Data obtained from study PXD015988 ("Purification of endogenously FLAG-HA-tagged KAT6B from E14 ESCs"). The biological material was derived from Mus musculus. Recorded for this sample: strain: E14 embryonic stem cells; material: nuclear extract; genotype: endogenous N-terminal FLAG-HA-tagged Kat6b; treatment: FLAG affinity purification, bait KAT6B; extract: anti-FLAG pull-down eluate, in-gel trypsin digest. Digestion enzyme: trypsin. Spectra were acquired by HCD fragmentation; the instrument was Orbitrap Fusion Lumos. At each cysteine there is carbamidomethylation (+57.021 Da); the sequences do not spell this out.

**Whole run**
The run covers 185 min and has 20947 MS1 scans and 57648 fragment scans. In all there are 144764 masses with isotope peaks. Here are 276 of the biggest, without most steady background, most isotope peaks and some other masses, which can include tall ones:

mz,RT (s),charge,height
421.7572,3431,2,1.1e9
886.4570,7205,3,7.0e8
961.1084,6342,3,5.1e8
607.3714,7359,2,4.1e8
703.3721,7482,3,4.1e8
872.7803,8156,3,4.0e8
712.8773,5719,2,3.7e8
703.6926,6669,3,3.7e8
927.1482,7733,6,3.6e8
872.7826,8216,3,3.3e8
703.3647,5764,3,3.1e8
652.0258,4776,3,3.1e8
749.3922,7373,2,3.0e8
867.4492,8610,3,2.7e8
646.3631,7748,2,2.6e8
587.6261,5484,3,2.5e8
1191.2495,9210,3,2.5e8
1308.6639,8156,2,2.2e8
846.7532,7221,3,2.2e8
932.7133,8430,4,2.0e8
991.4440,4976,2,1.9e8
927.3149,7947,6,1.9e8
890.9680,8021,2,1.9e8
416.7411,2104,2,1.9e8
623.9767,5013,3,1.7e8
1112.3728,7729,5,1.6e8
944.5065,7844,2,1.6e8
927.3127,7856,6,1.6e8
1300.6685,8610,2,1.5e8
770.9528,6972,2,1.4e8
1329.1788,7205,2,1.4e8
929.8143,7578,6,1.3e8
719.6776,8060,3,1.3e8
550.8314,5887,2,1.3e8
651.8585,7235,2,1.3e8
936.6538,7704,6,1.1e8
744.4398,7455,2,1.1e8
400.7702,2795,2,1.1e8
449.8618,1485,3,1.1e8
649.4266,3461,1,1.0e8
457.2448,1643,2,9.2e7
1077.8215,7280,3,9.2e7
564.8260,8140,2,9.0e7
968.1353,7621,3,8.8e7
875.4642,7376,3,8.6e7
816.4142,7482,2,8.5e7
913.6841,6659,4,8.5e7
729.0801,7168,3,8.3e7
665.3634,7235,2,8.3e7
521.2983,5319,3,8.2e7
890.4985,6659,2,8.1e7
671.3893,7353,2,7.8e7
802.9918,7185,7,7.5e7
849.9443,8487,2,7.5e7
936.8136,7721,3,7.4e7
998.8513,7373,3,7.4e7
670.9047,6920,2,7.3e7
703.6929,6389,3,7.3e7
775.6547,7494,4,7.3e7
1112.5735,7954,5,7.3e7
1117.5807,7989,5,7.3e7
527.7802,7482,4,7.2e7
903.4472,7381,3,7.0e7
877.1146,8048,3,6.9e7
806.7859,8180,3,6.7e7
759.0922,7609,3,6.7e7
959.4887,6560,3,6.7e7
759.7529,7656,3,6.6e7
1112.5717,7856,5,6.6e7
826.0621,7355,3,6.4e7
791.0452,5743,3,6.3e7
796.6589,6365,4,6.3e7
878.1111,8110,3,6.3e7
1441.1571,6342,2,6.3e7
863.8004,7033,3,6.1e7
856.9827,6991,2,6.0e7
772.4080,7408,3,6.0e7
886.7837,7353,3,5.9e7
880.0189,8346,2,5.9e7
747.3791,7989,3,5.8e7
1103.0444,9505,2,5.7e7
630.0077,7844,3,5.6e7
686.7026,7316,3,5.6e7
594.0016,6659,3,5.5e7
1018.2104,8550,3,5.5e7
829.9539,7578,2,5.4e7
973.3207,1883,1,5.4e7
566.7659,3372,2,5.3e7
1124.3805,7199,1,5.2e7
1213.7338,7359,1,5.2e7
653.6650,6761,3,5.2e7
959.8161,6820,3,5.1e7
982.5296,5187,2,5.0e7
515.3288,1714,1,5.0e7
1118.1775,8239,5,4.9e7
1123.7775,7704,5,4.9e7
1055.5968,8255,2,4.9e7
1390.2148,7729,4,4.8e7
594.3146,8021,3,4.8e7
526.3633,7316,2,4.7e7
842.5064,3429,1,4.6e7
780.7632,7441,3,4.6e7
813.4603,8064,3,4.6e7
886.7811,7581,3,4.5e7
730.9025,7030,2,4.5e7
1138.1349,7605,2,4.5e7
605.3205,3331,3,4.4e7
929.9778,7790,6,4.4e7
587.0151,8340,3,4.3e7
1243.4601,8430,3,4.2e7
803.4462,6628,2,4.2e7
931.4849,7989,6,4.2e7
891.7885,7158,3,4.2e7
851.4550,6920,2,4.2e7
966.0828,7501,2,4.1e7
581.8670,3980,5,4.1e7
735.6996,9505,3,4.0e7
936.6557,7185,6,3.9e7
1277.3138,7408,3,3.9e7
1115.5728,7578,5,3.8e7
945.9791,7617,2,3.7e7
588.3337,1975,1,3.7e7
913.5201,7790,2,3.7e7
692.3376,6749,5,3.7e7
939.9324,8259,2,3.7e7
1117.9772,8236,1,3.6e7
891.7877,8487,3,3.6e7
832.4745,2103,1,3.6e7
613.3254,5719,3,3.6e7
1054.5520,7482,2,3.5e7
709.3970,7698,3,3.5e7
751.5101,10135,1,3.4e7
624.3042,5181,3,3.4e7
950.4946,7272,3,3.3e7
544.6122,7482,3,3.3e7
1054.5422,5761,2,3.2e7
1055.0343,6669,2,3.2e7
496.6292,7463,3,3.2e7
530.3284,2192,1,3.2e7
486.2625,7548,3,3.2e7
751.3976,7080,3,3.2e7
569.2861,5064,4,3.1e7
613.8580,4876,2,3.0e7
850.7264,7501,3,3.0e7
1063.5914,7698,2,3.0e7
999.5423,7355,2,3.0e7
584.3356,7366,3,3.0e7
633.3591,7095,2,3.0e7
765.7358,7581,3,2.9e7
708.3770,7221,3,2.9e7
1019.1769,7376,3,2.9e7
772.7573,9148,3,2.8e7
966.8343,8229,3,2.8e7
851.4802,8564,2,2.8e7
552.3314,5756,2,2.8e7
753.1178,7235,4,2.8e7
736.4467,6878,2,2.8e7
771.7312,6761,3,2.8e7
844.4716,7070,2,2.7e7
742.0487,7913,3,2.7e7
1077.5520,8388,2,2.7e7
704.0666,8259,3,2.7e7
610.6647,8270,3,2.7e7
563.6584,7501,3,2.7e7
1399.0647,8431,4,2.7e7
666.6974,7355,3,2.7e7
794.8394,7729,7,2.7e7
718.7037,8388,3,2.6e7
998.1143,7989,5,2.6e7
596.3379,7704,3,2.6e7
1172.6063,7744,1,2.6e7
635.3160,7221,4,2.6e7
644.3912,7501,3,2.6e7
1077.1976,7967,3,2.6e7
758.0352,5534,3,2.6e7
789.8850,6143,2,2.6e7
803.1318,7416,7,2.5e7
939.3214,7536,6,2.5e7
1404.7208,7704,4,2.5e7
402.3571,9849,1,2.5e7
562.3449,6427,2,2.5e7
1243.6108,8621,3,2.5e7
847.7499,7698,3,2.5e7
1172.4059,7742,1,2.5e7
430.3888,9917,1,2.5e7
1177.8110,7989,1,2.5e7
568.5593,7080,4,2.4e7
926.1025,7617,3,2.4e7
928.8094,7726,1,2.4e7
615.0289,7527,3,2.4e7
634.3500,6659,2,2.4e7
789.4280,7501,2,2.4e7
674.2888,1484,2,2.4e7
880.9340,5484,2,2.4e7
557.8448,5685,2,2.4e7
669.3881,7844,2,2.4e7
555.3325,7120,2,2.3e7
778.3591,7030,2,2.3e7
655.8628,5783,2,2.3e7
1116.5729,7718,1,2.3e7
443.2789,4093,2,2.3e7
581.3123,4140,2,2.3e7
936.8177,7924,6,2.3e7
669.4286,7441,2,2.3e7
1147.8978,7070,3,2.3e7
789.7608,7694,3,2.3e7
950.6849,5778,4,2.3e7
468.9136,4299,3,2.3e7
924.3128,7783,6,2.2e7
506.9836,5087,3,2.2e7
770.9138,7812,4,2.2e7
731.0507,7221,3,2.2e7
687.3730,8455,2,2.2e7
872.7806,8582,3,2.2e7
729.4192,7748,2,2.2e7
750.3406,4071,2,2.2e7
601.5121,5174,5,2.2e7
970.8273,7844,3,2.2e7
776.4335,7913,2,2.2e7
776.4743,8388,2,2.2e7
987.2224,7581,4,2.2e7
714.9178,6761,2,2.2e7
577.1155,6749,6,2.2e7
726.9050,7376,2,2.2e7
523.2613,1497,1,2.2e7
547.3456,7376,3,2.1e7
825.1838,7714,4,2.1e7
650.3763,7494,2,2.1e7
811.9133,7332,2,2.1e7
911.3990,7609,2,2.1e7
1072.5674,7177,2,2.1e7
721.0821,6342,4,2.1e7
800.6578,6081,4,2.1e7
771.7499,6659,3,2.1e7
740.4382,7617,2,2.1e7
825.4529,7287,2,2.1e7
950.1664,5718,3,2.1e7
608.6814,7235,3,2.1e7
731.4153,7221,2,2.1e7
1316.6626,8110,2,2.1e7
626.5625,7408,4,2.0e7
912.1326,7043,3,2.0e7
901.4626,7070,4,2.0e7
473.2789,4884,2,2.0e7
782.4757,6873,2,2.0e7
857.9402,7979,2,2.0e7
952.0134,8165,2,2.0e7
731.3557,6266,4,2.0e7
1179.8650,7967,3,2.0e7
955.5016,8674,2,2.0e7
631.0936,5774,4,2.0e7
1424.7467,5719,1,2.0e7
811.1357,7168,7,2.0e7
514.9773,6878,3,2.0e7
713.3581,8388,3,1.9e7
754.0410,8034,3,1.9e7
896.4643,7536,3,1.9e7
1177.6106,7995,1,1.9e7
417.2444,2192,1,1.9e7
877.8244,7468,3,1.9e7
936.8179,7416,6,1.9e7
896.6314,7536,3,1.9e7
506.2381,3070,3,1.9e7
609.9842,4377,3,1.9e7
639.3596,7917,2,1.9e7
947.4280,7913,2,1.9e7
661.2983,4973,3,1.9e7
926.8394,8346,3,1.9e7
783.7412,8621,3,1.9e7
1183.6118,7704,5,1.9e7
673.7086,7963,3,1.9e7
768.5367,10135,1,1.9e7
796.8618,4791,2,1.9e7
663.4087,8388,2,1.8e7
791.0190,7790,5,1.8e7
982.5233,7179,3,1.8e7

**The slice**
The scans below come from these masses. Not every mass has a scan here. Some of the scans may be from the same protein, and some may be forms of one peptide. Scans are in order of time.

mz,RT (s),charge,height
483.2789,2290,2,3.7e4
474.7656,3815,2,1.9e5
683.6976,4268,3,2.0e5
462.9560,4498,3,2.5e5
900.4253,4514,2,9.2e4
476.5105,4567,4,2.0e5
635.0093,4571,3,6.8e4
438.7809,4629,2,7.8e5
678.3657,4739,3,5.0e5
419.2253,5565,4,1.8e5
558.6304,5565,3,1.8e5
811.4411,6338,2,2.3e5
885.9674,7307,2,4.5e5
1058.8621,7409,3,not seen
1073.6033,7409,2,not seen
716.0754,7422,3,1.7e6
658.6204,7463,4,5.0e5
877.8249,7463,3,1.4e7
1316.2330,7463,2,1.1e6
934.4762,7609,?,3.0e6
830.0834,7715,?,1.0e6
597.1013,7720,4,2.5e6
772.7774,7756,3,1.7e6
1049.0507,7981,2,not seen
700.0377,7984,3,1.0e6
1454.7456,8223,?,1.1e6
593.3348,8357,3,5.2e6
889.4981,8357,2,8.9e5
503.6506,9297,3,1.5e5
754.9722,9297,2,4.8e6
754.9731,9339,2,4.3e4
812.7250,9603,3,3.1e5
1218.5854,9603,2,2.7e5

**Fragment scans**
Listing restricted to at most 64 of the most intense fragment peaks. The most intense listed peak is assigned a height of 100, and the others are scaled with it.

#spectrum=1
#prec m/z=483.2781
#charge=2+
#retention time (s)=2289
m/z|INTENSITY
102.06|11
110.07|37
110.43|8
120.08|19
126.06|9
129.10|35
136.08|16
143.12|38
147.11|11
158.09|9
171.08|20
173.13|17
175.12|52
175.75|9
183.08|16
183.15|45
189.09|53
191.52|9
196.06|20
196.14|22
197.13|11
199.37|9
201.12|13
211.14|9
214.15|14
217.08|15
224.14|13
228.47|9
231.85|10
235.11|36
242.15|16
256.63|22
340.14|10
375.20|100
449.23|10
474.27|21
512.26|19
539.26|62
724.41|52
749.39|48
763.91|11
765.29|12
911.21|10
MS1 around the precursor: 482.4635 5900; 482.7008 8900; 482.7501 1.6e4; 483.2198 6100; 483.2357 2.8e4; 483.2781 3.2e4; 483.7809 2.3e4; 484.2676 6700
Fragment assignments:
* 175.12 = y1
* 375.20 = y3
* 512.26 = y4
* 256.63 = y4++
* 724.41 = y6
* 242.15 = b2
* 158.09 = y1-NH3
* 224.14 = b2-H2O
* 214.15 = a2
* 474.27 = prec-H2O++
* 102.06 = immonium E
* 110.07 = immonium H
Proposed peptides:
- QLVIHAER (prob. 0.95)
From: Nucleolar pre-ribosomal-associated protein 1 (Urb1, Q571H0)

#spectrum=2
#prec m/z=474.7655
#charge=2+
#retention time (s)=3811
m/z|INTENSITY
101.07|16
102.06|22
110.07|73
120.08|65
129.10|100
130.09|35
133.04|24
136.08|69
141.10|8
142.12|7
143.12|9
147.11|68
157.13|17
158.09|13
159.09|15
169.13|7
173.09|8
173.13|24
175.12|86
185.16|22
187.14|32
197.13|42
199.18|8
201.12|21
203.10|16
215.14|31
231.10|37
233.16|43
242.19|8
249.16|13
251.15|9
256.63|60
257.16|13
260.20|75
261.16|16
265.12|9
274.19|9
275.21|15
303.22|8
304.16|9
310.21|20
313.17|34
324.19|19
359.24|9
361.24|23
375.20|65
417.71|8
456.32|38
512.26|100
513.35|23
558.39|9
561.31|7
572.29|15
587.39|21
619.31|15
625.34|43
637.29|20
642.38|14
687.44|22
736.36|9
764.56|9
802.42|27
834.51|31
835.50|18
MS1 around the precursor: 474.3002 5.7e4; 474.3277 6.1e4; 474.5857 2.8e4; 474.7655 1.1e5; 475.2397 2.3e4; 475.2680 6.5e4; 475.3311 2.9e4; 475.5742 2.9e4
Compared with scan 1, the neutral mass is about 17.03 Da lighter. The peaks in common include that scan's y1, y3, y4 and y4++.
Fragment assignments:
* 175.12 = y1
* 304.16 = y2
* 375.20 = y3
* 512.26 = y4
* 256.63 = y4++
* 625.34 = y5
* 313.17 = y5++
* 324.19 = b3
* 158.09 = y1-NH3
* 197.13 = a2
* 101.07 = immonium Q
* 102.06 = immonium E
* 110.07 = immonium H
Proposed peptides:
- [-17.0265]-QLVIHAER (prob. 0.99)
From: Nucleolar pre-ribosomal-associated protein 1 (Urb1, Q571H0)

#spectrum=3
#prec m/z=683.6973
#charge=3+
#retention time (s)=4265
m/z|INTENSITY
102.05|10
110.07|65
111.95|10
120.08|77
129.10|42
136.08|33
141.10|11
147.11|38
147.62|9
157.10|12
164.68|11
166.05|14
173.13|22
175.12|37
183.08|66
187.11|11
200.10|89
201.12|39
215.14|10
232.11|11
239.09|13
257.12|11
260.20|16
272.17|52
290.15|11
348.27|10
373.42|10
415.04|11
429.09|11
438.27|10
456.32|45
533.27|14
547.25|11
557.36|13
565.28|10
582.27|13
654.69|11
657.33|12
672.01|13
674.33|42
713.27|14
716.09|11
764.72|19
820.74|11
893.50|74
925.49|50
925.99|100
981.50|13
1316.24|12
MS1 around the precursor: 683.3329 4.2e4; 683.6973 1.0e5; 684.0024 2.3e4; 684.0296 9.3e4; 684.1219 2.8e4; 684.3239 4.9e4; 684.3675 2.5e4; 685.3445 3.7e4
Fragment assignments:
* 147.11 = y1
* 260.20 = y2
* 456.32 = y4
* 557.36 = y5
* 925.49 = y18++
* 200.10 = b2
* 257.12 = b3
* 129.10 = y1-H2O
* 183.08 = b2-NH3
* 120.08 = immonium F
* 925.99 = y18++ iso1
Proposed peptides:
- AQGSFM[+15.9949]RPTGVSSAVTPVLK (prob. 0.90)
From: Nucleolar pre-ribosomal-associated protein 1 (Urb1, Q571H0)

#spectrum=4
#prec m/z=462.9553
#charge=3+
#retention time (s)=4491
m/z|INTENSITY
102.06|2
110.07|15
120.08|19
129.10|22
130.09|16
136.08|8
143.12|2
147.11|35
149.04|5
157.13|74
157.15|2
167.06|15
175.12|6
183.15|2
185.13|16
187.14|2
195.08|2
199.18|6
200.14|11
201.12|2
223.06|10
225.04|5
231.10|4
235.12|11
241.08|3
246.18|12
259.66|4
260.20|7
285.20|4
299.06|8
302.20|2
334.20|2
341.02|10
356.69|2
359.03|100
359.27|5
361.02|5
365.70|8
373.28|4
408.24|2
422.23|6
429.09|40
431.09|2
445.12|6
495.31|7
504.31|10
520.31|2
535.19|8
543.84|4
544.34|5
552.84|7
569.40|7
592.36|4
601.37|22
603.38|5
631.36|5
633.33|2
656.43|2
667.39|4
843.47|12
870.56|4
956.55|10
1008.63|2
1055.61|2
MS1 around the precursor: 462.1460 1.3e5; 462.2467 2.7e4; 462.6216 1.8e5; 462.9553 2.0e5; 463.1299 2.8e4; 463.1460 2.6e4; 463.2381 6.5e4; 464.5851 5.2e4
Fragment assignments:
* 147.11 = y1
* 246.18 = y2
* 359.27 = y3
* 569.40 = y5
* 285.20 = y5++
* 656.43 = y6
* 870.56 = y8
* 504.31 = y9++
* 552.84 = y10++
* 601.37 = y11++
* 185.13 = b2
* 129.10 = y1-H2O
* 130.09 = y1-NH3
* 495.31 = y9-H2O++
* 543.84 = y10-H2O++
* 592.36 = y11-H2O++
* 157.13 = a2
* 633.33 = PPHTLS internal
* 110.07 = immonium H
* 544.34 = y10-H2O++ iso1
Proposed peptides:
- ALPPHTLSPILVK at M+1 (prob. 0.99)
From: Nucleolar pre-ribosomal-associated protein 1 (Urb1, Q571H0)

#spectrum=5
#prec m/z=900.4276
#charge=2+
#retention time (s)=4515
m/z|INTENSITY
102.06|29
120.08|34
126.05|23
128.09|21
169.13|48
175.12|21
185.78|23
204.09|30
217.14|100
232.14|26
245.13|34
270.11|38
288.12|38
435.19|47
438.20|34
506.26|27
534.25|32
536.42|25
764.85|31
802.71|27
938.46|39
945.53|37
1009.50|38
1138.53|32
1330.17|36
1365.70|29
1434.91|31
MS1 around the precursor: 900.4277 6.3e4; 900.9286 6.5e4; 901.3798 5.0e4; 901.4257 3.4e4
Fragment assignments:
* 438.20 = y4
* 938.46 = y9
* 1009.50 = y10
* 1138.53 = y11
* 288.12 = b3
* 435.19 = b4
* 534.25 = b5
* 270.11 = b3-H2O
* 506.26 = a5
* 102.06 = immonium E
* 120.08 = immonium F
Proposed peptides:
- ASEFVQEASTLQASM[+15.9949]GK (prob. 0.90)
From: Nucleolar pre-ribosomal-associated protein 1 (Urb1, Q571H0)

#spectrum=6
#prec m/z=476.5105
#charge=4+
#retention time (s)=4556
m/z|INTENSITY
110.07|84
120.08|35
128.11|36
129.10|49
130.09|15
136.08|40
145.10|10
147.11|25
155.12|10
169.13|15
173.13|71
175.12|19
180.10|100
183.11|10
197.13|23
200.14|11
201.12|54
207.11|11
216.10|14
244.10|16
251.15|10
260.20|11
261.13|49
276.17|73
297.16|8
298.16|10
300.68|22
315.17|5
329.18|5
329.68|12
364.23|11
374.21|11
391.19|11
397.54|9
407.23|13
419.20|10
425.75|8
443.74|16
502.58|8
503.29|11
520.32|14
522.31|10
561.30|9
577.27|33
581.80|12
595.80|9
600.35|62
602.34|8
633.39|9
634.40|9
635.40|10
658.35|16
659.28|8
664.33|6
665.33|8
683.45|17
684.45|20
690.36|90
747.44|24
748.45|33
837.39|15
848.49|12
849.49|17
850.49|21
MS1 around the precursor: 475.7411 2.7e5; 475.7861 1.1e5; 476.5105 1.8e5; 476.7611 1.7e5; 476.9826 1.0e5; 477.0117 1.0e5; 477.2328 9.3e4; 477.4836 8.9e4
Fragment assignments:
* 175.12 = y1
* 503.29 = y4
* 600.35 = y5
* 300.68 = y5++
* 850.49 = y7
* 425.75 = y7++
* 298.16 = b5++
* 595.80 = b10++
* 397.54 = b10+++
* 110.07 = immonium H
Proposed peptides:
- TKDLHVLMDHLPNTLR (prob. 0.90)
From: Nucleolar pre-ribosomal-associated protein 1 (Urb1, Q571H0)

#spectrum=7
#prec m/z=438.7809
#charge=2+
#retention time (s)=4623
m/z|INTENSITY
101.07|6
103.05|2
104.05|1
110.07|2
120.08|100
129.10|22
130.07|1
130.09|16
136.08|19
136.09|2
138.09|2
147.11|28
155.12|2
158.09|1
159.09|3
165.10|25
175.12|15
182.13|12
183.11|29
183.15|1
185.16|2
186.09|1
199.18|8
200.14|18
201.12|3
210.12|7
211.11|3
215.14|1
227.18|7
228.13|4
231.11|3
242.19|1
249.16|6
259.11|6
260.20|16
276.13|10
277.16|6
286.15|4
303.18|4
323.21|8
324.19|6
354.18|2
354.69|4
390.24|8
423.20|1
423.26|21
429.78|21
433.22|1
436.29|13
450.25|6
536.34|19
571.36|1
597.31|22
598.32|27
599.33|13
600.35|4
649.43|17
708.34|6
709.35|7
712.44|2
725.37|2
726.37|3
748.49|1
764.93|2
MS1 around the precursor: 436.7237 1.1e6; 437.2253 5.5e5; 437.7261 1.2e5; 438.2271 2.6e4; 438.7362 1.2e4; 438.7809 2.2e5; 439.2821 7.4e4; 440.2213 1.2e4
Fragment assignments:
* 147.11 = y1
* 260.20 = y2
* 423.26 = y3
* 536.34 = y4
* 649.43 = y5
* 228.13 = b2
* 129.10 = y1-H2O
* 130.09 = y1-NH3
* 242.19 = y2-H2O
* 210.12 = b2-H2O
* 211.11 = b2-NH3
* 323.21 = b3-H2O
* 324.19 = b3-NH3
* 436.29 = b4-H2O
* 712.44 = b6-H2O
* 101.07 = a1
* 200.14 = a2
* 429.78 = prec-H2O++
* 390.24 = LLY internal
* 136.08 = immonium Y
Proposed peptides:
- QVLLYLK (prob. 0.99)
From: Nucleolar pre-ribosomal-associated protein 1 (Urb1, Q571H0)

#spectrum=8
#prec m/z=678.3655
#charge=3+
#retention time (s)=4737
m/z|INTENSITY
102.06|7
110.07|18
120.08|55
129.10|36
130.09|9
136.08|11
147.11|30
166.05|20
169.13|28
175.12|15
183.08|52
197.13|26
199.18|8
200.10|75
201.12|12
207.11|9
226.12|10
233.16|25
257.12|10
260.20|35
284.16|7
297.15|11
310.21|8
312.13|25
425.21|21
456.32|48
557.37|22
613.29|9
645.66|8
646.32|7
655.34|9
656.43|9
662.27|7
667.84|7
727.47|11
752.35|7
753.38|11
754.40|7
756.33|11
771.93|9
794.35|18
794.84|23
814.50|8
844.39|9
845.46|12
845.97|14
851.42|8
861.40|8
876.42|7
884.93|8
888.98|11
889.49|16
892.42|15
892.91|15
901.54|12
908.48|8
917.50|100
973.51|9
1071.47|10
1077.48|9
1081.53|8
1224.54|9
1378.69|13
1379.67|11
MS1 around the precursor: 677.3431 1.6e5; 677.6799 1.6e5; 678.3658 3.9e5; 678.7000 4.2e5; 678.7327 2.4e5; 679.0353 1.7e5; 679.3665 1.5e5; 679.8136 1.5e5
Against scan 3, this peptide measures about 16.00 Da lighter. Recurring here: that scan's b2, b3, y1, y2, y4 and y5. Moved by the same mass, divided by the ion's charge: scan 3's y18++ to 917.50.
Fragment assignments:
* 147.11 = y1
* 260.20 = y2
* 456.32 = y4
* 557.37 = y5
* 656.43 = y6
* 727.47 = y7
* 814.50 = y8
* 901.54 = y9
* 771.93 = y15++
* 845.46 = y16++
* 888.98 = y17++
* 917.50 = y18++
* 200.10 = b2
* 257.12 = b3
* 129.10 = y1-H2O
* 130.09 = y1-NH3
* 908.48 = y18-H2O++
* 183.08 = b2-NH3
* 169.13 = PV-CO internal
* 197.13 = PV internal
* 201.12 = VT internal
* 310.21 = PVL internal
* 120.08 = immonium F
* 845.97 = y16++ iso1
Proposed peptides:
- AQGSFMRPTGVSSAVTPVLK (prob. 0.99)
From: Nucleolar pre-ribosomal-associated protein 1 (Urb1, Q571H0)

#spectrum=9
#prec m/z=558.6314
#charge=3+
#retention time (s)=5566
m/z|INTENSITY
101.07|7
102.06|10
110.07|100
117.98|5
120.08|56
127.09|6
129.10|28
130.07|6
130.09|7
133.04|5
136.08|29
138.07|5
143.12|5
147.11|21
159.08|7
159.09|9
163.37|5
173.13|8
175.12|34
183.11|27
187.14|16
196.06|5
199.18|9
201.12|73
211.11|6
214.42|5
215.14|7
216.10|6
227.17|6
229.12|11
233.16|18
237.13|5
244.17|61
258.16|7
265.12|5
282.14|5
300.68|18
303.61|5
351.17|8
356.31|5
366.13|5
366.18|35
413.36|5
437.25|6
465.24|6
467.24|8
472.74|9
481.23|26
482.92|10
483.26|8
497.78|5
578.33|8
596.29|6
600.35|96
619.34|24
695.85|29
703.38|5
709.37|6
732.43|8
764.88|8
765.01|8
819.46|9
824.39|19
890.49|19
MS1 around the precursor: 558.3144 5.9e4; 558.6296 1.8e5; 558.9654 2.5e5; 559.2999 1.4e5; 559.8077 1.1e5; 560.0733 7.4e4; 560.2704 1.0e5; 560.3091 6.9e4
Against scan 6, this peptide measures about 229.14 Da lighter. The peaks in common include that scan's y1, y5 and y5++. Moved by the same mass, divided by the ion's charge: that scan's b10++ to 481.23 (b8++ here).
Fragment assignments:
* 175.12 = y1
* 600.35 = y5
* 300.68 = y5++
* 483.26 = y8++
* 229.12 = b2
* 366.18 = b3
* 465.24 = b4
* 578.33 = b5
* 709.37 = b6
* 824.39 = b7
* 481.23 = b8++
* 211.11 = b2-H2O
* 201.12 = a2
* 437.25 = a4
* 187.14 = TL-CO internal
* 215.14 = TL internal
* 216.10 = NT internal
* 237.13 = HV internal
* 110.07 = immonium H
Proposed peptides:
- DLHVLMDHLPNTLR (prob. 0.99)
From: Nucleolar pre-ribosomal-associated protein 1 (Urb1, Q571H0)

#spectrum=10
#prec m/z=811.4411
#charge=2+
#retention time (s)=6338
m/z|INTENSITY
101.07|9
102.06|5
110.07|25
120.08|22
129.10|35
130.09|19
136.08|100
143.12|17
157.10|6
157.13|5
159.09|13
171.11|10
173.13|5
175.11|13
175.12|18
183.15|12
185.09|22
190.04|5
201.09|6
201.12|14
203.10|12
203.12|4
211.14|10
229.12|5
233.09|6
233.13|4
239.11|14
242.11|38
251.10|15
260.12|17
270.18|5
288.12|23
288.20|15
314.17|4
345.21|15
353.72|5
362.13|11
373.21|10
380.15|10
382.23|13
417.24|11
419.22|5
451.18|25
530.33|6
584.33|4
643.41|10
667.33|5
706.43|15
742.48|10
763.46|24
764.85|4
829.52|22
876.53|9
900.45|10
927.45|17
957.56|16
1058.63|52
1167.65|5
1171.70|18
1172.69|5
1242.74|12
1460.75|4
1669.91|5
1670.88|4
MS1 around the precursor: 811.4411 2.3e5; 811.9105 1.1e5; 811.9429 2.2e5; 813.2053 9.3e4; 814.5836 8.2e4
Fragment assignments:
* 175.12 = y1
* 288.20 = y2
* 417.24 = y3
* 530.33 = y4
* 643.41 = y5
* 742.48 = y6
* 829.52 = y7
* 957.56 = y8
* 1058.63 = y9
* 1171.70 = y10
* 1242.74 = y11
* 251.10 = b2
* 380.15 = b3
* 451.18 = b4
* 233.09 = b2-H2O
* 362.13 = b3-H2O
* 288.12 = SEA internal
* 314.17 = EAI internal
* 101.07 = immonium Q
* 102.06 = immonium E
* 136.08 = immonium Y
Proposed peptides:
- YSEAITQSVLIELR (prob. 0.99)
From: Nucleolar pre-ribosomal-associated protein 1 (Urb1, Q571H0)

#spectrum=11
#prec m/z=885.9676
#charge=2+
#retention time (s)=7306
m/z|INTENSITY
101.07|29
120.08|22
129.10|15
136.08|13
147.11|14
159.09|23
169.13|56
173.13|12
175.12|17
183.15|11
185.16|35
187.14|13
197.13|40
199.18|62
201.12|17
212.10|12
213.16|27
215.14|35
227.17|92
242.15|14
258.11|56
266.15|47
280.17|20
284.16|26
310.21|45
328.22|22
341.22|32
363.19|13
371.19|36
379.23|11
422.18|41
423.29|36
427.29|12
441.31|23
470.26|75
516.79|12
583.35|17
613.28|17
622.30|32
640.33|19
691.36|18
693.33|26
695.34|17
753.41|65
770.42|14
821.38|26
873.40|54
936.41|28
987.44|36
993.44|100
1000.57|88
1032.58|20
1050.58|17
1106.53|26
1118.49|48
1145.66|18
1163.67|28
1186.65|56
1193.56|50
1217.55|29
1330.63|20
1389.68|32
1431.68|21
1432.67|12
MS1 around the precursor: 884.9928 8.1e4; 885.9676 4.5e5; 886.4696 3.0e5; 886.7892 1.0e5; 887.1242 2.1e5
Fragment assignments:
* 147.11 = y1
* 363.19 = y3
* 613.28 = y5
* 873.40 = y7
* 987.44 = y8
* 1118.49 = y9
* 1217.55 = y10
* 1330.63 = y11
* 1431.68 = y12
* 227.17 = b2
* 441.31 = b4
* 129.10 = y1-H2O
* 423.29 = b4-H2O
* 199.18 = a2
* 310.21 = LLT-H2O internal
* 328.22 = LLT internal
* 427.29 = LTLV internal
* 136.08 = immonium Y
Proposed peptides:
- ILLTLVMNPYSYTDK (prob. 0.99)
From: Nucleolar pre-ribosomal-associated protein 1 (Urb1, Q571H0)

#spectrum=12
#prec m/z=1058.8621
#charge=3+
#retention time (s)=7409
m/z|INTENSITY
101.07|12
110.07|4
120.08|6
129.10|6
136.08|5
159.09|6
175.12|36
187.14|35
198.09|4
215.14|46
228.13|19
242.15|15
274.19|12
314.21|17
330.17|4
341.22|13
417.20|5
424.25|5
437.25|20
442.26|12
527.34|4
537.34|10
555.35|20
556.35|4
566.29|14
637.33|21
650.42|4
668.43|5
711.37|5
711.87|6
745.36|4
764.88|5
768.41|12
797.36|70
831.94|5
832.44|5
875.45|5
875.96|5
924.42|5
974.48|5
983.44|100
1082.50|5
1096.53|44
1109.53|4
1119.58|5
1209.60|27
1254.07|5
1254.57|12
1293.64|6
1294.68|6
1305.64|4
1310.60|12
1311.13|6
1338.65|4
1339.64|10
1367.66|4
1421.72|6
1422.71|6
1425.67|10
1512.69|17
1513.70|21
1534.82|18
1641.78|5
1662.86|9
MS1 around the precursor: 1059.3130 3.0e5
Fragment assignments:
* 175.12 = y1
* 274.19 = y2
* 437.25 = y3
* 566.29 = y4
* 637.33 = y5
* 797.36 = y6
* 983.44 = y7
* 1096.53 = y8
* 1209.60 = y9
* 1338.65 = y10
* 1425.67 = y11
* 1512.69 = y12
* 1254.07 = y21++
* 1310.60 = y22++
* 215.14 = b2
* 314.21 = b3
* 442.26 = b4
* 555.35 = b5
* 668.43 = b6
* 1421.72 = b13
* 711.37 = b13++
* 1534.82 = b14
* 1662.86 = b15
* 831.94 = b15++
* 875.45 = b16++
* 1422.71 = y24-NH3++
* 424.25 = b4-H2O
* 537.34 = b5-H2O
* 650.42 = b6-H2O
* 974.48 = b18-H2O++
* 187.14 = a2
* 228.13 = VQ internal
* 242.15 = QL internal
* 330.17 = SEL internal
* 341.22 = LVQ internal
* 417.20 = SSEL internal
* 101.07 = immonium Q
* 110.07 = immonium H
* 136.08 = immonium Y
* 159.09 = immonium W
* 711.87 = b13++ iso1
* 832.44 = b15++ iso1
* 1254.57 = y21++ iso1
* 1513.70 = y12 iso1
Proposed peptides:
- TLVQLLASSHQDQLQSSELLWCAEYVR (prob. 0.99)
From: Nucleolar pre-ribosomal-associated protein 1 (Urb1, Q571H0)

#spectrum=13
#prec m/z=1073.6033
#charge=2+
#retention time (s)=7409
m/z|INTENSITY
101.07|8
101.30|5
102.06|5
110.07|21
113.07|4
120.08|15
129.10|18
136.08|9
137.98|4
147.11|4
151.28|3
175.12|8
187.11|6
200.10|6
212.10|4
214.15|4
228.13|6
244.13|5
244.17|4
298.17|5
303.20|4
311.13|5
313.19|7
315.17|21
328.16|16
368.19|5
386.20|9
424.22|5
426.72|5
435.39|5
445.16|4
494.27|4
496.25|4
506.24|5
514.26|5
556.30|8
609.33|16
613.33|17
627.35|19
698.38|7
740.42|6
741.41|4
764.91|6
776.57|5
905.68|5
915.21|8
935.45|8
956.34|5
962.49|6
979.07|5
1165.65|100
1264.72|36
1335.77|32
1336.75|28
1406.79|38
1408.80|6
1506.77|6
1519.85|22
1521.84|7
Fragment assignments:
* 175.12 = y1
* 556.30 = y4
* 1264.72 = y11
* 1335.77 = y12
* 1406.79 = y13
* 1519.85 = y14
* 187.11 = b2
* 315.17 = b3
* 386.20 = b4
* 514.26 = b5
* 627.35 = b6
* 740.42 = b7
* 1165.65 = b12
* 368.19 = b4-H2O
* 496.25 = b5-H2O
* 609.33 = b6-H2O
* 200.10 = QA internal
* 228.13 = VQ internal
* 298.17 = PSL internal
* 313.19 = AQL internal
* 328.16 = QAQ internal
* 101.07 = immonium Q
* 110.07 = immonium H
Proposed peptides:
- SVQAQLLAAVPSLALQHMLR (prob. 0.90)
From: Nucleolar pre-ribosomal-associated protein 1 (Urb1, Q571H0)

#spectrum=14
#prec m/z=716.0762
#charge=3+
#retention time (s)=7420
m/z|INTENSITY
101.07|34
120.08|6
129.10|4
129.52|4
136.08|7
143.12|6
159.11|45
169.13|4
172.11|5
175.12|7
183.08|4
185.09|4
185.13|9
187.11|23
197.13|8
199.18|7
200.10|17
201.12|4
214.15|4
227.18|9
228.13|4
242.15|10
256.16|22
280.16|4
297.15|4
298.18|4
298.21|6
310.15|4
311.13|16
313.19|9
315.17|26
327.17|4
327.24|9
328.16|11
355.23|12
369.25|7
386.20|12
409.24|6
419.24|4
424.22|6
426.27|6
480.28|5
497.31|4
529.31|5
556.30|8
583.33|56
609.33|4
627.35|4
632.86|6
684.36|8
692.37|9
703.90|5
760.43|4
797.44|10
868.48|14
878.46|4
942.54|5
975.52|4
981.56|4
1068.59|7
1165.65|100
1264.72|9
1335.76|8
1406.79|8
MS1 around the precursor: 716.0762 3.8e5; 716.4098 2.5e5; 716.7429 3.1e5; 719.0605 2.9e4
The same neutral mass as scan 13, at another charge and at about the same time. Recurring here: that scan's b4, b6, b12, y1, y4, y11, y12 and y13.
Fragment assignments:
* 175.12 = y1
* 419.24 = y3
* 556.30 = y4
* 684.36 = y5
* 797.44 = y6
* 868.48 = y7
* 1068.59 = y9
* 583.33 = y10++
* 1264.72 = y11
* 632.86 = y11++
* 1335.76 = y12
* 1406.79 = y13
* 703.90 = y13++
* 187.11 = b2
* 315.17 = b3
* 386.20 = b4
* 627.35 = b6
* 1165.65 = b12
* 297.15 = b3-H2O
* 609.33 = b6-H2O
* 159.11 = a2
* 169.13 = VP-CO internal
* 172.11 = QA-CO internal
* 185.09 = PS internal
* 185.13 = LA internal
* 197.13 = VP internal
* 199.18 = LL-CO internal
* 200.10 = QA internal
* 201.12 = SL internal
* 214.15 = QL-CO internal
* 227.18 = LL internal
* 228.13 = VQ internal
* 242.15 = QL internal
* 256.16 = LAA internal
* 280.16 = PSL-H2O internal
* 298.18 = PSL internal
* 298.21 = LLA internal
* 313.19 = AQL internal
* 328.16 = QAQ internal
* 355.23 = QLL internal
* 369.25 = LLAA internal
* 426.27 = AQLL internal
* 101.07 = immonium Q
Proposed peptides:
- SVQAQLLAAVPSLALQHMLR (prob. 0.99)
From: Nucleolar pre-ribosomal-associated protein 1 (Urb1, Q571H0)

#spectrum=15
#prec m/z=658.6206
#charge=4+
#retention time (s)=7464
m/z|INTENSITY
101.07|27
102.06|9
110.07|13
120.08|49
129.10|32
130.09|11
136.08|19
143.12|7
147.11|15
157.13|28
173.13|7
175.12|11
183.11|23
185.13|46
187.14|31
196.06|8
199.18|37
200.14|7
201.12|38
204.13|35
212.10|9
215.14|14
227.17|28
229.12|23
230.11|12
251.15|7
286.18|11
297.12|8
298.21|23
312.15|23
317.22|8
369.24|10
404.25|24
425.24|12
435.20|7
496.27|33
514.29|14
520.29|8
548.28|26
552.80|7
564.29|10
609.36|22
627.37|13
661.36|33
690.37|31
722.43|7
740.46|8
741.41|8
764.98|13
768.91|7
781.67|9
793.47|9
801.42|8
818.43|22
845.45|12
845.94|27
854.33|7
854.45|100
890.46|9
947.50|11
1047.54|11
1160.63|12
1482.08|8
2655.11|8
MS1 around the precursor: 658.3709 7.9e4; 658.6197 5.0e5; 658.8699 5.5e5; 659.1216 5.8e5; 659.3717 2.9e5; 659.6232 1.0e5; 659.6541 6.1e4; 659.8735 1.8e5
Fragment assignments:
* 147.11 = y1
* 204.13 = y2
* 317.22 = y3
* 404.25 = y4
* 690.37 = y7
* 818.43 = y8
* 1047.54 = y10
* 1160.63 = y11
* 741.41 = y14++
* 854.45 = y16++
* 229.12 = b2
* 514.29 = b5
* 627.37 = b6
* 740.46 = b7
* 129.10 = y1-H2O
* 130.09 = y1-NH3
* 845.45 = y16-H2O++
* 845.94 = y16-NH3++
* 312.15 = b3-H2O
* 425.24 = b4-H2O
* 496.27 = b5-H2O
* 609.36 = b6-H2O
* 722.43 = b7-H2O
* 102.06 = a1
* 201.12 = a2
* 157.13 = LA-CO internal
* 185.13 = LA internal
* 187.14 = TL-CO internal
* 199.18 = LL-CO internal
* 212.10 = TQ-H2O internal
* 215.14 = TL internal
* 227.17 = LL internal
* 230.11 = TQ internal
* 251.15 = HL internal
* 286.18 = TLA internal
* 298.21 = LAL internal
* 548.28 = PEAHL internal
* 661.36 = PEAHLL internal
* 101.07 = immonium Q
* 110.07 = immonium H
Proposed peptides:
- EVTLALLALPEAHLLTQQGTQSLGK (prob. 0.99)
From: Nucleolar pre-ribosomal-associated protein 1 (Urb1, Q571H0)

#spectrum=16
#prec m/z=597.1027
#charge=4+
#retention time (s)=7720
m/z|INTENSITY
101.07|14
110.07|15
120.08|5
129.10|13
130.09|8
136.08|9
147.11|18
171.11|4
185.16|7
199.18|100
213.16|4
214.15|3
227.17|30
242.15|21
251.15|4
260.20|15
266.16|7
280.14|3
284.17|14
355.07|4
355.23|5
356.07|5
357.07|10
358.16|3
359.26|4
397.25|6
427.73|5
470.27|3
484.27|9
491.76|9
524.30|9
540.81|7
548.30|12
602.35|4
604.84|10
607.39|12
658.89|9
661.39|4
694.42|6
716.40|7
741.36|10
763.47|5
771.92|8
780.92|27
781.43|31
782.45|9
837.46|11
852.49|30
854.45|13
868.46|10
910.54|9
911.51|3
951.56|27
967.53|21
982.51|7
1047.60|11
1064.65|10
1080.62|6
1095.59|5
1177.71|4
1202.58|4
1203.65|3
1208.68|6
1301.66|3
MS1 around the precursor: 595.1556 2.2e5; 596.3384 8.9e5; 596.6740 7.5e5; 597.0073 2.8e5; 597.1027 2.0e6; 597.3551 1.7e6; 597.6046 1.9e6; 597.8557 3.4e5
Fragment assignments:
* 147.11 = y1
* 284.17 = y2
* 397.25 = y3
* 607.39 = y5
* 694.42 = y6
* 852.49 = y8
* 951.56 = y9
* 1064.65 = y10
* 227.17 = b2
* 868.46 = b9
* 967.53 = b10
* 484.27 = b10++
* 1080.62 = b11
* 540.81 = b11++
* 1208.68 = b12
* 604.84 = b12++
* 661.39 = b13++
* 129.10 = y1-H2O
* 130.09 = y1-NH3
* 266.16 = y2-H2O
* 199.18 = a2
* 171.11 = VA internal
* 185.16 = VL-CO internal
* 213.16 = VL internal
* 214.15 = LQ-CO internal
* 242.15 = LQ internal
* 251.15 = LH internal
* 280.14 = AAH internal
* 355.23 = LQL internal
* 101.07 = immonium Q
* 110.07 = immonium H
* 120.08 = immonium F
Proposed peptides:
- LLAAHFSAGVLQLLVASSPILHK (prob. 0.99)
From: Nucleolar pre-ribosomal-associated protein 1 (Urb1, Q571H0)
Likely co-fragmented peptide: IIEDLGVHFLQYVLK [z=3] - y2 260.20, y3 359.26, y6 763.47, y7 910.54, y8 1047.60

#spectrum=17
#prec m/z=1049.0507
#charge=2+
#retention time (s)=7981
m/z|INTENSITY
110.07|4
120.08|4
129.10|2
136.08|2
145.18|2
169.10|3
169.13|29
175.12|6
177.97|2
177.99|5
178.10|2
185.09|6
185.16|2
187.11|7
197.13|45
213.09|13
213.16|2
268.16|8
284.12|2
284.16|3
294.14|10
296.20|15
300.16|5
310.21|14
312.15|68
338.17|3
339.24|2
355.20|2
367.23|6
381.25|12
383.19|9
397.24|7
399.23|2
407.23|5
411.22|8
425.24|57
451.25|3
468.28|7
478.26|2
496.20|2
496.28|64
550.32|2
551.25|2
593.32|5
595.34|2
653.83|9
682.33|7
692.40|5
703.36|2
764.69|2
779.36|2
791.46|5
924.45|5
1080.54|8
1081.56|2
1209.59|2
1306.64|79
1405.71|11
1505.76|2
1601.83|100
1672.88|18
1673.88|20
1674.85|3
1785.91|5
Fragment assignments:
* 175.12 = y1
* 682.33 = y5
* 924.45 = y7
* 1209.59 = y10
* 1306.64 = y11
* 653.83 = y11++
* 1405.71 = y12
* 703.36 = y12++
* 1601.83 = y14
* 1672.88 = y15
* 213.09 = b2
* 312.15 = b3
* 425.24 = b4
* 496.28 = b5
* 593.32 = b6
* 692.40 = b7
* 791.46 = b8
* 294.14 = b3-H2O
* 407.23 = b4-H2O
* 478.26 = b5-H2O
* 185.09 = a2
* 284.16 = a3
* 397.24 = a4
* 468.28 = a5
* 169.10 = AP internal
* 169.13 = PV-CO internal
* 185.16 = VL-CO internal
* 197.13 = PV internal
* 213.16 = VL internal
* 268.16 = APV internal
* 284.12 = PEG internal
* 296.20 = PVV internal
* 310.21 = PVL internal
* 367.23 = APVV internal
* 381.25 = PVLA internal
* 383.19 = VPEG internal
* 399.23 = EGVL internal
* 136.08 = immonium Y
* 1673.88 = y15 iso1
Proposed peptides:
- DPVLAPVVPEGVLEYCLAR (prob. 0.99)
From: Nucleolar pre-ribosomal-associated protein 1 (Urb1, Q571H0)

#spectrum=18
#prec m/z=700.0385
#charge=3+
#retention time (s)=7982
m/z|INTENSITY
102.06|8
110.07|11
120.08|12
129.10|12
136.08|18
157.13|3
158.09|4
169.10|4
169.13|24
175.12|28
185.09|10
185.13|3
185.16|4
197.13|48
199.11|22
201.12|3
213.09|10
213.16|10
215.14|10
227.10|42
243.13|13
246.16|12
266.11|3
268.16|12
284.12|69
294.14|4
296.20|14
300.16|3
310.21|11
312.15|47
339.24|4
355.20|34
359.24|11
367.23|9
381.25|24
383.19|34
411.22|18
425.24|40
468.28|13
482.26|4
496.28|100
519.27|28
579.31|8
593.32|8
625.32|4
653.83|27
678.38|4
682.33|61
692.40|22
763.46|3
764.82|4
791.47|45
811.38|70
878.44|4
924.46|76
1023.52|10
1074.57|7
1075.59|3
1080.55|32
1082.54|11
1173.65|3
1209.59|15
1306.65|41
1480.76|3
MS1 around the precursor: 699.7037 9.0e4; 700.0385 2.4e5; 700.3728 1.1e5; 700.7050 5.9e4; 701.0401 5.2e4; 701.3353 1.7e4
Fragment assignments:
* 175.12 = y1
* 246.16 = y2
* 359.24 = y3
* 519.27 = y4
* 682.33 = y5
* 811.38 = y6
* 924.46 = y7
* 1023.52 = y8
* 1080.55 = y9
* 1209.59 = y10
* 1306.65 = y11
* 653.83 = y11++
* 213.09 = b2
* 312.15 = b3
* 425.24 = b4
* 496.28 = b5
* 593.32 = b6
* 692.40 = b7
* 791.47 = b8
* 1173.65 = b12
* 158.09 = y1-NH3
* 294.14 = b3-H2O
* 185.09 = a2
* 468.28 = a5
* 763.46 = a8
* 157.13 = LA-CO internal
* 169.10 = AP internal
* 169.13 = PV-CO internal
* 185.13 = LA internal
* 185.16 = VL-CO internal
* 197.13 = PV internal
* 199.11 = PE-CO internal
* 213.16 = VL internal
* 215.14 = LE-CO internal
* 227.10 = PE internal
* 243.13 = LE internal
* 266.11 = PEG-H2O internal
* 268.16 = APV internal
* 284.12 = PEG internal
* 296.20 = PVV internal
* 310.21 = PVL internal
* 367.23 = APVV internal
* 381.25 = PVLA internal
* 383.19 = VPEG internal
* 579.31 = PVVPEG internal
* 625.32 = PEGVLE internal
* 102.06 = immonium E
* 136.08 = immonium Y
Proposed peptides:
- DPVLAPVVPEGVLEYCLAR at M+1 (prob. 0.99)
From: Nucleolar pre-ribosomal-associated protein 1 (Urb1, Q571H0)

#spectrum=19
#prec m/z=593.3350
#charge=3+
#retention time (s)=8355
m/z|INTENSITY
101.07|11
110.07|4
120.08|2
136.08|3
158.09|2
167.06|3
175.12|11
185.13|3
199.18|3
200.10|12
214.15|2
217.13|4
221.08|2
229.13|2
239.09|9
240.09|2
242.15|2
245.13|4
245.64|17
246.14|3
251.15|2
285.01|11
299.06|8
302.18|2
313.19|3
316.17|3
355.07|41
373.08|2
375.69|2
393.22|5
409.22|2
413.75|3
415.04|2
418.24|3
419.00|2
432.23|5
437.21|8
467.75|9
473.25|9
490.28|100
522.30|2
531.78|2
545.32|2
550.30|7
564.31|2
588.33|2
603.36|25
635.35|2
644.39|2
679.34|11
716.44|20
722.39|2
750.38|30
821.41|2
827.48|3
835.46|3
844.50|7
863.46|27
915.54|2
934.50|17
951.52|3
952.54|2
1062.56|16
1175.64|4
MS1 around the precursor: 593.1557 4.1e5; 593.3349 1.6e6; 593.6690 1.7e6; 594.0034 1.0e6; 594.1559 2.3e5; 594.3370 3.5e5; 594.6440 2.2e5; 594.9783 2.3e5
Fragment assignments:
* 175.12 = y1
* 393.22 = y3
* 490.28 = y4
* 245.64 = y4++
* 603.36 = y5
* 302.18 = y5++
* 716.44 = y6
* 844.50 = y7
* 915.54 = y8
* 437.21 = b4
* 550.30 = b5
* 679.34 = b6
* 750.38 = b7
* 375.69 = b7++
* 863.46 = b8
* 432.23 = b8++
* 934.50 = b9
* 467.75 = b9++
* 1062.56 = b10
* 531.78 = b10++
* 1175.64 = b11
* 588.33 = b11++
* 158.09 = y1-NH3
* 229.13 = y2-NH3
* 473.25 = y4-NH3
* 827.48 = y7-NH3
* 409.22 = a4
* 722.39 = a7
* 835.46 = a8
* 185.13 = AL internal
* 200.10 = AQ internal
* 214.15 = QL-CO internal
* 217.13 = PF-CO internal
* 242.15 = QL internal
* 245.13 = PF internal
* 251.15 = LH internal
* 313.19 = LAQ internal
* 316.17 = PFA internal
* 101.07 = immonium Q
* 110.07 = immonium H
* 120.08 = immonium F
Proposed peptides:
- DALHLEALAQLIPFAR (prob. 0.99)
From: Nucleolar pre-ribosomal-associated protein 1 (Urb1, Q571H0)

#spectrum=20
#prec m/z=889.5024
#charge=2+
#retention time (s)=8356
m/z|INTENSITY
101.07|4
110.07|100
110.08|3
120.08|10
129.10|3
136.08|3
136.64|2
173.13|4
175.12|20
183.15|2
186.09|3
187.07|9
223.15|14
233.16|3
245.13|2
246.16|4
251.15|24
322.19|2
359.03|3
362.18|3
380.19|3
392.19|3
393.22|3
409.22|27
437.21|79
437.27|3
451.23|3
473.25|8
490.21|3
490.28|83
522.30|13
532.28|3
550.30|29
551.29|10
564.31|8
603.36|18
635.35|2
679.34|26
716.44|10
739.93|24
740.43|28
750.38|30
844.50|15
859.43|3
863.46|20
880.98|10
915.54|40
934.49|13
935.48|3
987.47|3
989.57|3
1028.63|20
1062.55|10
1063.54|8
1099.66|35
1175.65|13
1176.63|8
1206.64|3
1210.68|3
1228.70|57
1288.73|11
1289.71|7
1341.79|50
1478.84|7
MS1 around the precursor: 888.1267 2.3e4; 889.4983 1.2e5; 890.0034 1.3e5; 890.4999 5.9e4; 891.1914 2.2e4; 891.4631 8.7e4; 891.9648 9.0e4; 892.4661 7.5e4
Same neutral mass as scan 19, in a different charge state and at about the same time. Recurring here: scan 19's b11, y1, y3, y4, y5, y6, y7 and y8.
Fragment assignments:
* 175.12 = y1
* 246.16 = y2
* 393.22 = y3
* 490.28 = y4
* 603.36 = y5
* 716.44 = y6
* 844.50 = y7
* 915.54 = y8
* 1028.63 = y9
* 1099.66 = y10
* 1228.70 = y11
* 1341.79 = y12
* 1478.84 = y13
* 739.93 = y13++
* 187.07 = b2
* 437.21 = b4
* 550.30 = b5
* 679.34 = b6
* 750.38 = b7
* 863.46 = b8
* 934.49 = b9
* 1062.55 = b10
* 1175.65 = b11
* 1288.73 = b12
* 473.25 = y4-NH3
* 1210.68 = y11-H2O
* 532.28 = b5-H2O
* 409.22 = a4
* 522.30 = a5
* 880.98 = prec-NH3++
* 223.15 = LH-CO internal
* 245.13 = PF internal
* 251.15 = LH internal
* 322.19 = ALH internal
* 362.18 = HLE-H2O internal
* 380.19 = HLE internal
* 451.23 = HLEA internal
* 101.07 = immonium Q
* 110.07 = immonium H
* 120.08 = immonium F
* 740.43 = y13++ iso1
Proposed peptides:
- DALHLEALAQLIPFAR (prob. 0.99)
From: Nucleolar pre-ribosomal-associated protein 1 (Urb1, Q571H0)

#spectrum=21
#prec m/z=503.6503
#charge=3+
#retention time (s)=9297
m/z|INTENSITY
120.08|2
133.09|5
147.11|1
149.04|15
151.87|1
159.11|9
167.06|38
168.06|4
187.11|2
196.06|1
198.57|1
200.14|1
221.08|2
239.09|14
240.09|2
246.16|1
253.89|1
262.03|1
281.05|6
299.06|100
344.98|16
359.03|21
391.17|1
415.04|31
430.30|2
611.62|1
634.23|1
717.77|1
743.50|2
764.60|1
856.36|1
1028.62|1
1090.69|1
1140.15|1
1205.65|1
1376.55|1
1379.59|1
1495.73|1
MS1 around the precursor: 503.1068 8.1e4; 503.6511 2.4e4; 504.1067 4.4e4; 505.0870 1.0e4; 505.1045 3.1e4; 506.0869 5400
Fragment assignments:
* 147.11 = y1
* 430.30 = y4
* 743.50 = y7
* 187.11 = b2
* 159.11 = a2
Proposed peptides:
- SVGPALLQSLLGLLK (prob. 0.90)
From: Nucleolar pre-ribosomal-associated protein 1 (Urb1, Q571H0)

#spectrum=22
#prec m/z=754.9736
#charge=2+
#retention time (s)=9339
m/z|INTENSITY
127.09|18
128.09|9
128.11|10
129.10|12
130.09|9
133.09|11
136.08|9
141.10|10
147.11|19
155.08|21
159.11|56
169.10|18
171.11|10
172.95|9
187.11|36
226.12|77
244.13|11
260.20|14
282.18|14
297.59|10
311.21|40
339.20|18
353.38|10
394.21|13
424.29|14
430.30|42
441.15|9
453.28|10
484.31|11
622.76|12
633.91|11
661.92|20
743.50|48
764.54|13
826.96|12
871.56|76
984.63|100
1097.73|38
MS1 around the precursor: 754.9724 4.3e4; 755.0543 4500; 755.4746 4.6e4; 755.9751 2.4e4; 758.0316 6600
The same neutral mass as scan 21, at another charge. The peaks in common include scan 21's b2, y1, y4 and y7.
Fragment assignments:
* 147.11 = y1
* 260.20 = y2
* 430.30 = y4
* 743.50 = y7
* 871.56 = y8
* 984.63 = y9
* 1097.73 = y10
* 661.92 = y13++
* 187.11 = b2
* 244.13 = b3
* 129.10 = y1-H2O
* 130.09 = y1-NH3
* 484.31 = y9-NH3++
* 169.10 = b2-H2O
* 226.12 = b3-H2O
* 394.21 = b5-H2O
* 159.11 = a2
* 127.09 = GP-CO internal
* 155.08 = GP internal
* 171.11 = LG internal
* 282.18 = PAL internal
* 339.20 = GPAL internal
Proposed peptides:
- SVGPALLQSLLGLLK (prob. 0.99)
From: Nucleolar pre-ribosomal-associated protein 1 (Urb1, Q571H0)

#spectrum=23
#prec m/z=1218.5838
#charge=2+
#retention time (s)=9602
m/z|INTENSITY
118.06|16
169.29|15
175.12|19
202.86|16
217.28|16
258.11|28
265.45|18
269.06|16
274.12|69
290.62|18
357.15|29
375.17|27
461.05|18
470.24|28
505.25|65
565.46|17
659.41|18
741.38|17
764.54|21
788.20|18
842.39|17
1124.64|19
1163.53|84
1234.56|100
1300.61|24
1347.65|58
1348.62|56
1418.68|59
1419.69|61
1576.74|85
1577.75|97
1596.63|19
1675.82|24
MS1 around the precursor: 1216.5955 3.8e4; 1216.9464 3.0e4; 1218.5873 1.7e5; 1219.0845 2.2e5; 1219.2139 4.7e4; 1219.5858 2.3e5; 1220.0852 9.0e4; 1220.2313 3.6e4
Fragment assignments:
* 175.12 = y1
* 505.25 = y4
* 1163.53 = y10
* 1234.56 = y11
* 1347.65 = y12
* 1418.68 = y13
* 1576.74 = y15
* 1675.82 = y16
* 274.12 = b2
* 375.17 = b3
* 357.15 = b3-H2O
* 470.24 = b4-H2O
* 842.39 = b8-H2O
* 1419.69 = y13 iso1
* 1577.75 = y15 iso1
Proposed peptides:
- SWTLADSVSAALAESAEELGSWR (prob. 0.90)
From: Nucleolar pre-ribosomal-associated protein 1 (Urb1, Q571H0)

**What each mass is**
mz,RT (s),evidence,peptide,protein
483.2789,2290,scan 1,QLVIHAER,Urb1
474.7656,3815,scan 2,[-17.0265]-QLVIHAER,Urb1
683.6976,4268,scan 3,AQGSFM[+15.9949]RPTGVSSAVTPVLK,Urb1
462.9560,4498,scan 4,ALPPHTLSPILVK at M+1,Urb1
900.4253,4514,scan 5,ASEFVQEASTLQASM[+15.9949]GK,Urb1
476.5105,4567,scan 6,TKDLHVLMDHLPNTLR,Urb1
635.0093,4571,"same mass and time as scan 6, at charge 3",TKDLHVLMDHLPNTLR,Urb1
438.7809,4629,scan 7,QVLLYLK,Urb1
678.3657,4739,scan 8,AQGSFMRPTGVSSAVTPVLK,Urb1
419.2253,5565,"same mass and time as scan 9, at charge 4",DLHVLMDHLPNTLR,Urb1
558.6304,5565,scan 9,DLHVLMDHLPNTLR,Urb1
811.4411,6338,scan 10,YSEAITQSVLIELR,Urb1
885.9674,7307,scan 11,ILLTLVMNPYSYTDK,Urb1
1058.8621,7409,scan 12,TLVQLLASSHQDQLQSSELLWCAEYVR,Urb1
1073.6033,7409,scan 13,SVQAQLLAAVPSLALQHMLR,Urb1
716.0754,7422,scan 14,SVQAQLLAAVPSLALQHMLR,Urb1
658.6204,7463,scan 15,EVTLALLALPEAHLLTQQGTQSLGK,Urb1
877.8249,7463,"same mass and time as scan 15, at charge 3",EVTLALLALPEAHLLTQQGTQSLGK,Urb1
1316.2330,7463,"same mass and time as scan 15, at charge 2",EVTLALLALPEAHLLTQQGTQSLGK,Urb1
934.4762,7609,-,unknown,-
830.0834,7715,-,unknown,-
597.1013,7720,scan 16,LLAAHFSAGVLQLLVASSPILHK,Urb1
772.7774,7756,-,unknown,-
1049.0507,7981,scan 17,DPVLAPVVPEGVLEYCLAR,Urb1
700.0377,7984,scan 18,DPVLAPVVPEGVLEYCLAR at M+1,Urb1
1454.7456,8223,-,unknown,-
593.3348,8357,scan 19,DALHLEALAQLIPFAR,Urb1
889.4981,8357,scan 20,DALHLEALAQLIPFAR,Urb1
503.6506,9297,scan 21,SVGPALLQSLLGLLK,Urb1
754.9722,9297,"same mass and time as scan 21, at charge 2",SVGPALLQSLLGLLK,Urb1
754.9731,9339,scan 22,SVGPALLQSLLGLLK,Urb1
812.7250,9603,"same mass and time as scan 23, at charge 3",SWTLADSVSAALAESAEELGSWR,Urb1
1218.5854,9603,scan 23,SWTLADSVSAALAESAEELGSWR,Urb1

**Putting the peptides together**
- Scans 1, 2, 3, 4, 5, 6, 7, 8, 9, 10, 11, 12, 13, 14, 15, 16, 17, 18, 19, 20, 21, 22 and 23: 17 peptides of Nucleolar pre-ribosomal-associated protein 1 (Urb1, Q571H0). These scans cover residues 703-734, 906-925, 929-935, 947-969, 1029-1064, 1074-1087, 1120-1144, 1154-1180, 1205-1223, 1278-1297, 1316-1347 and 1354-1376 of its 2274 residues.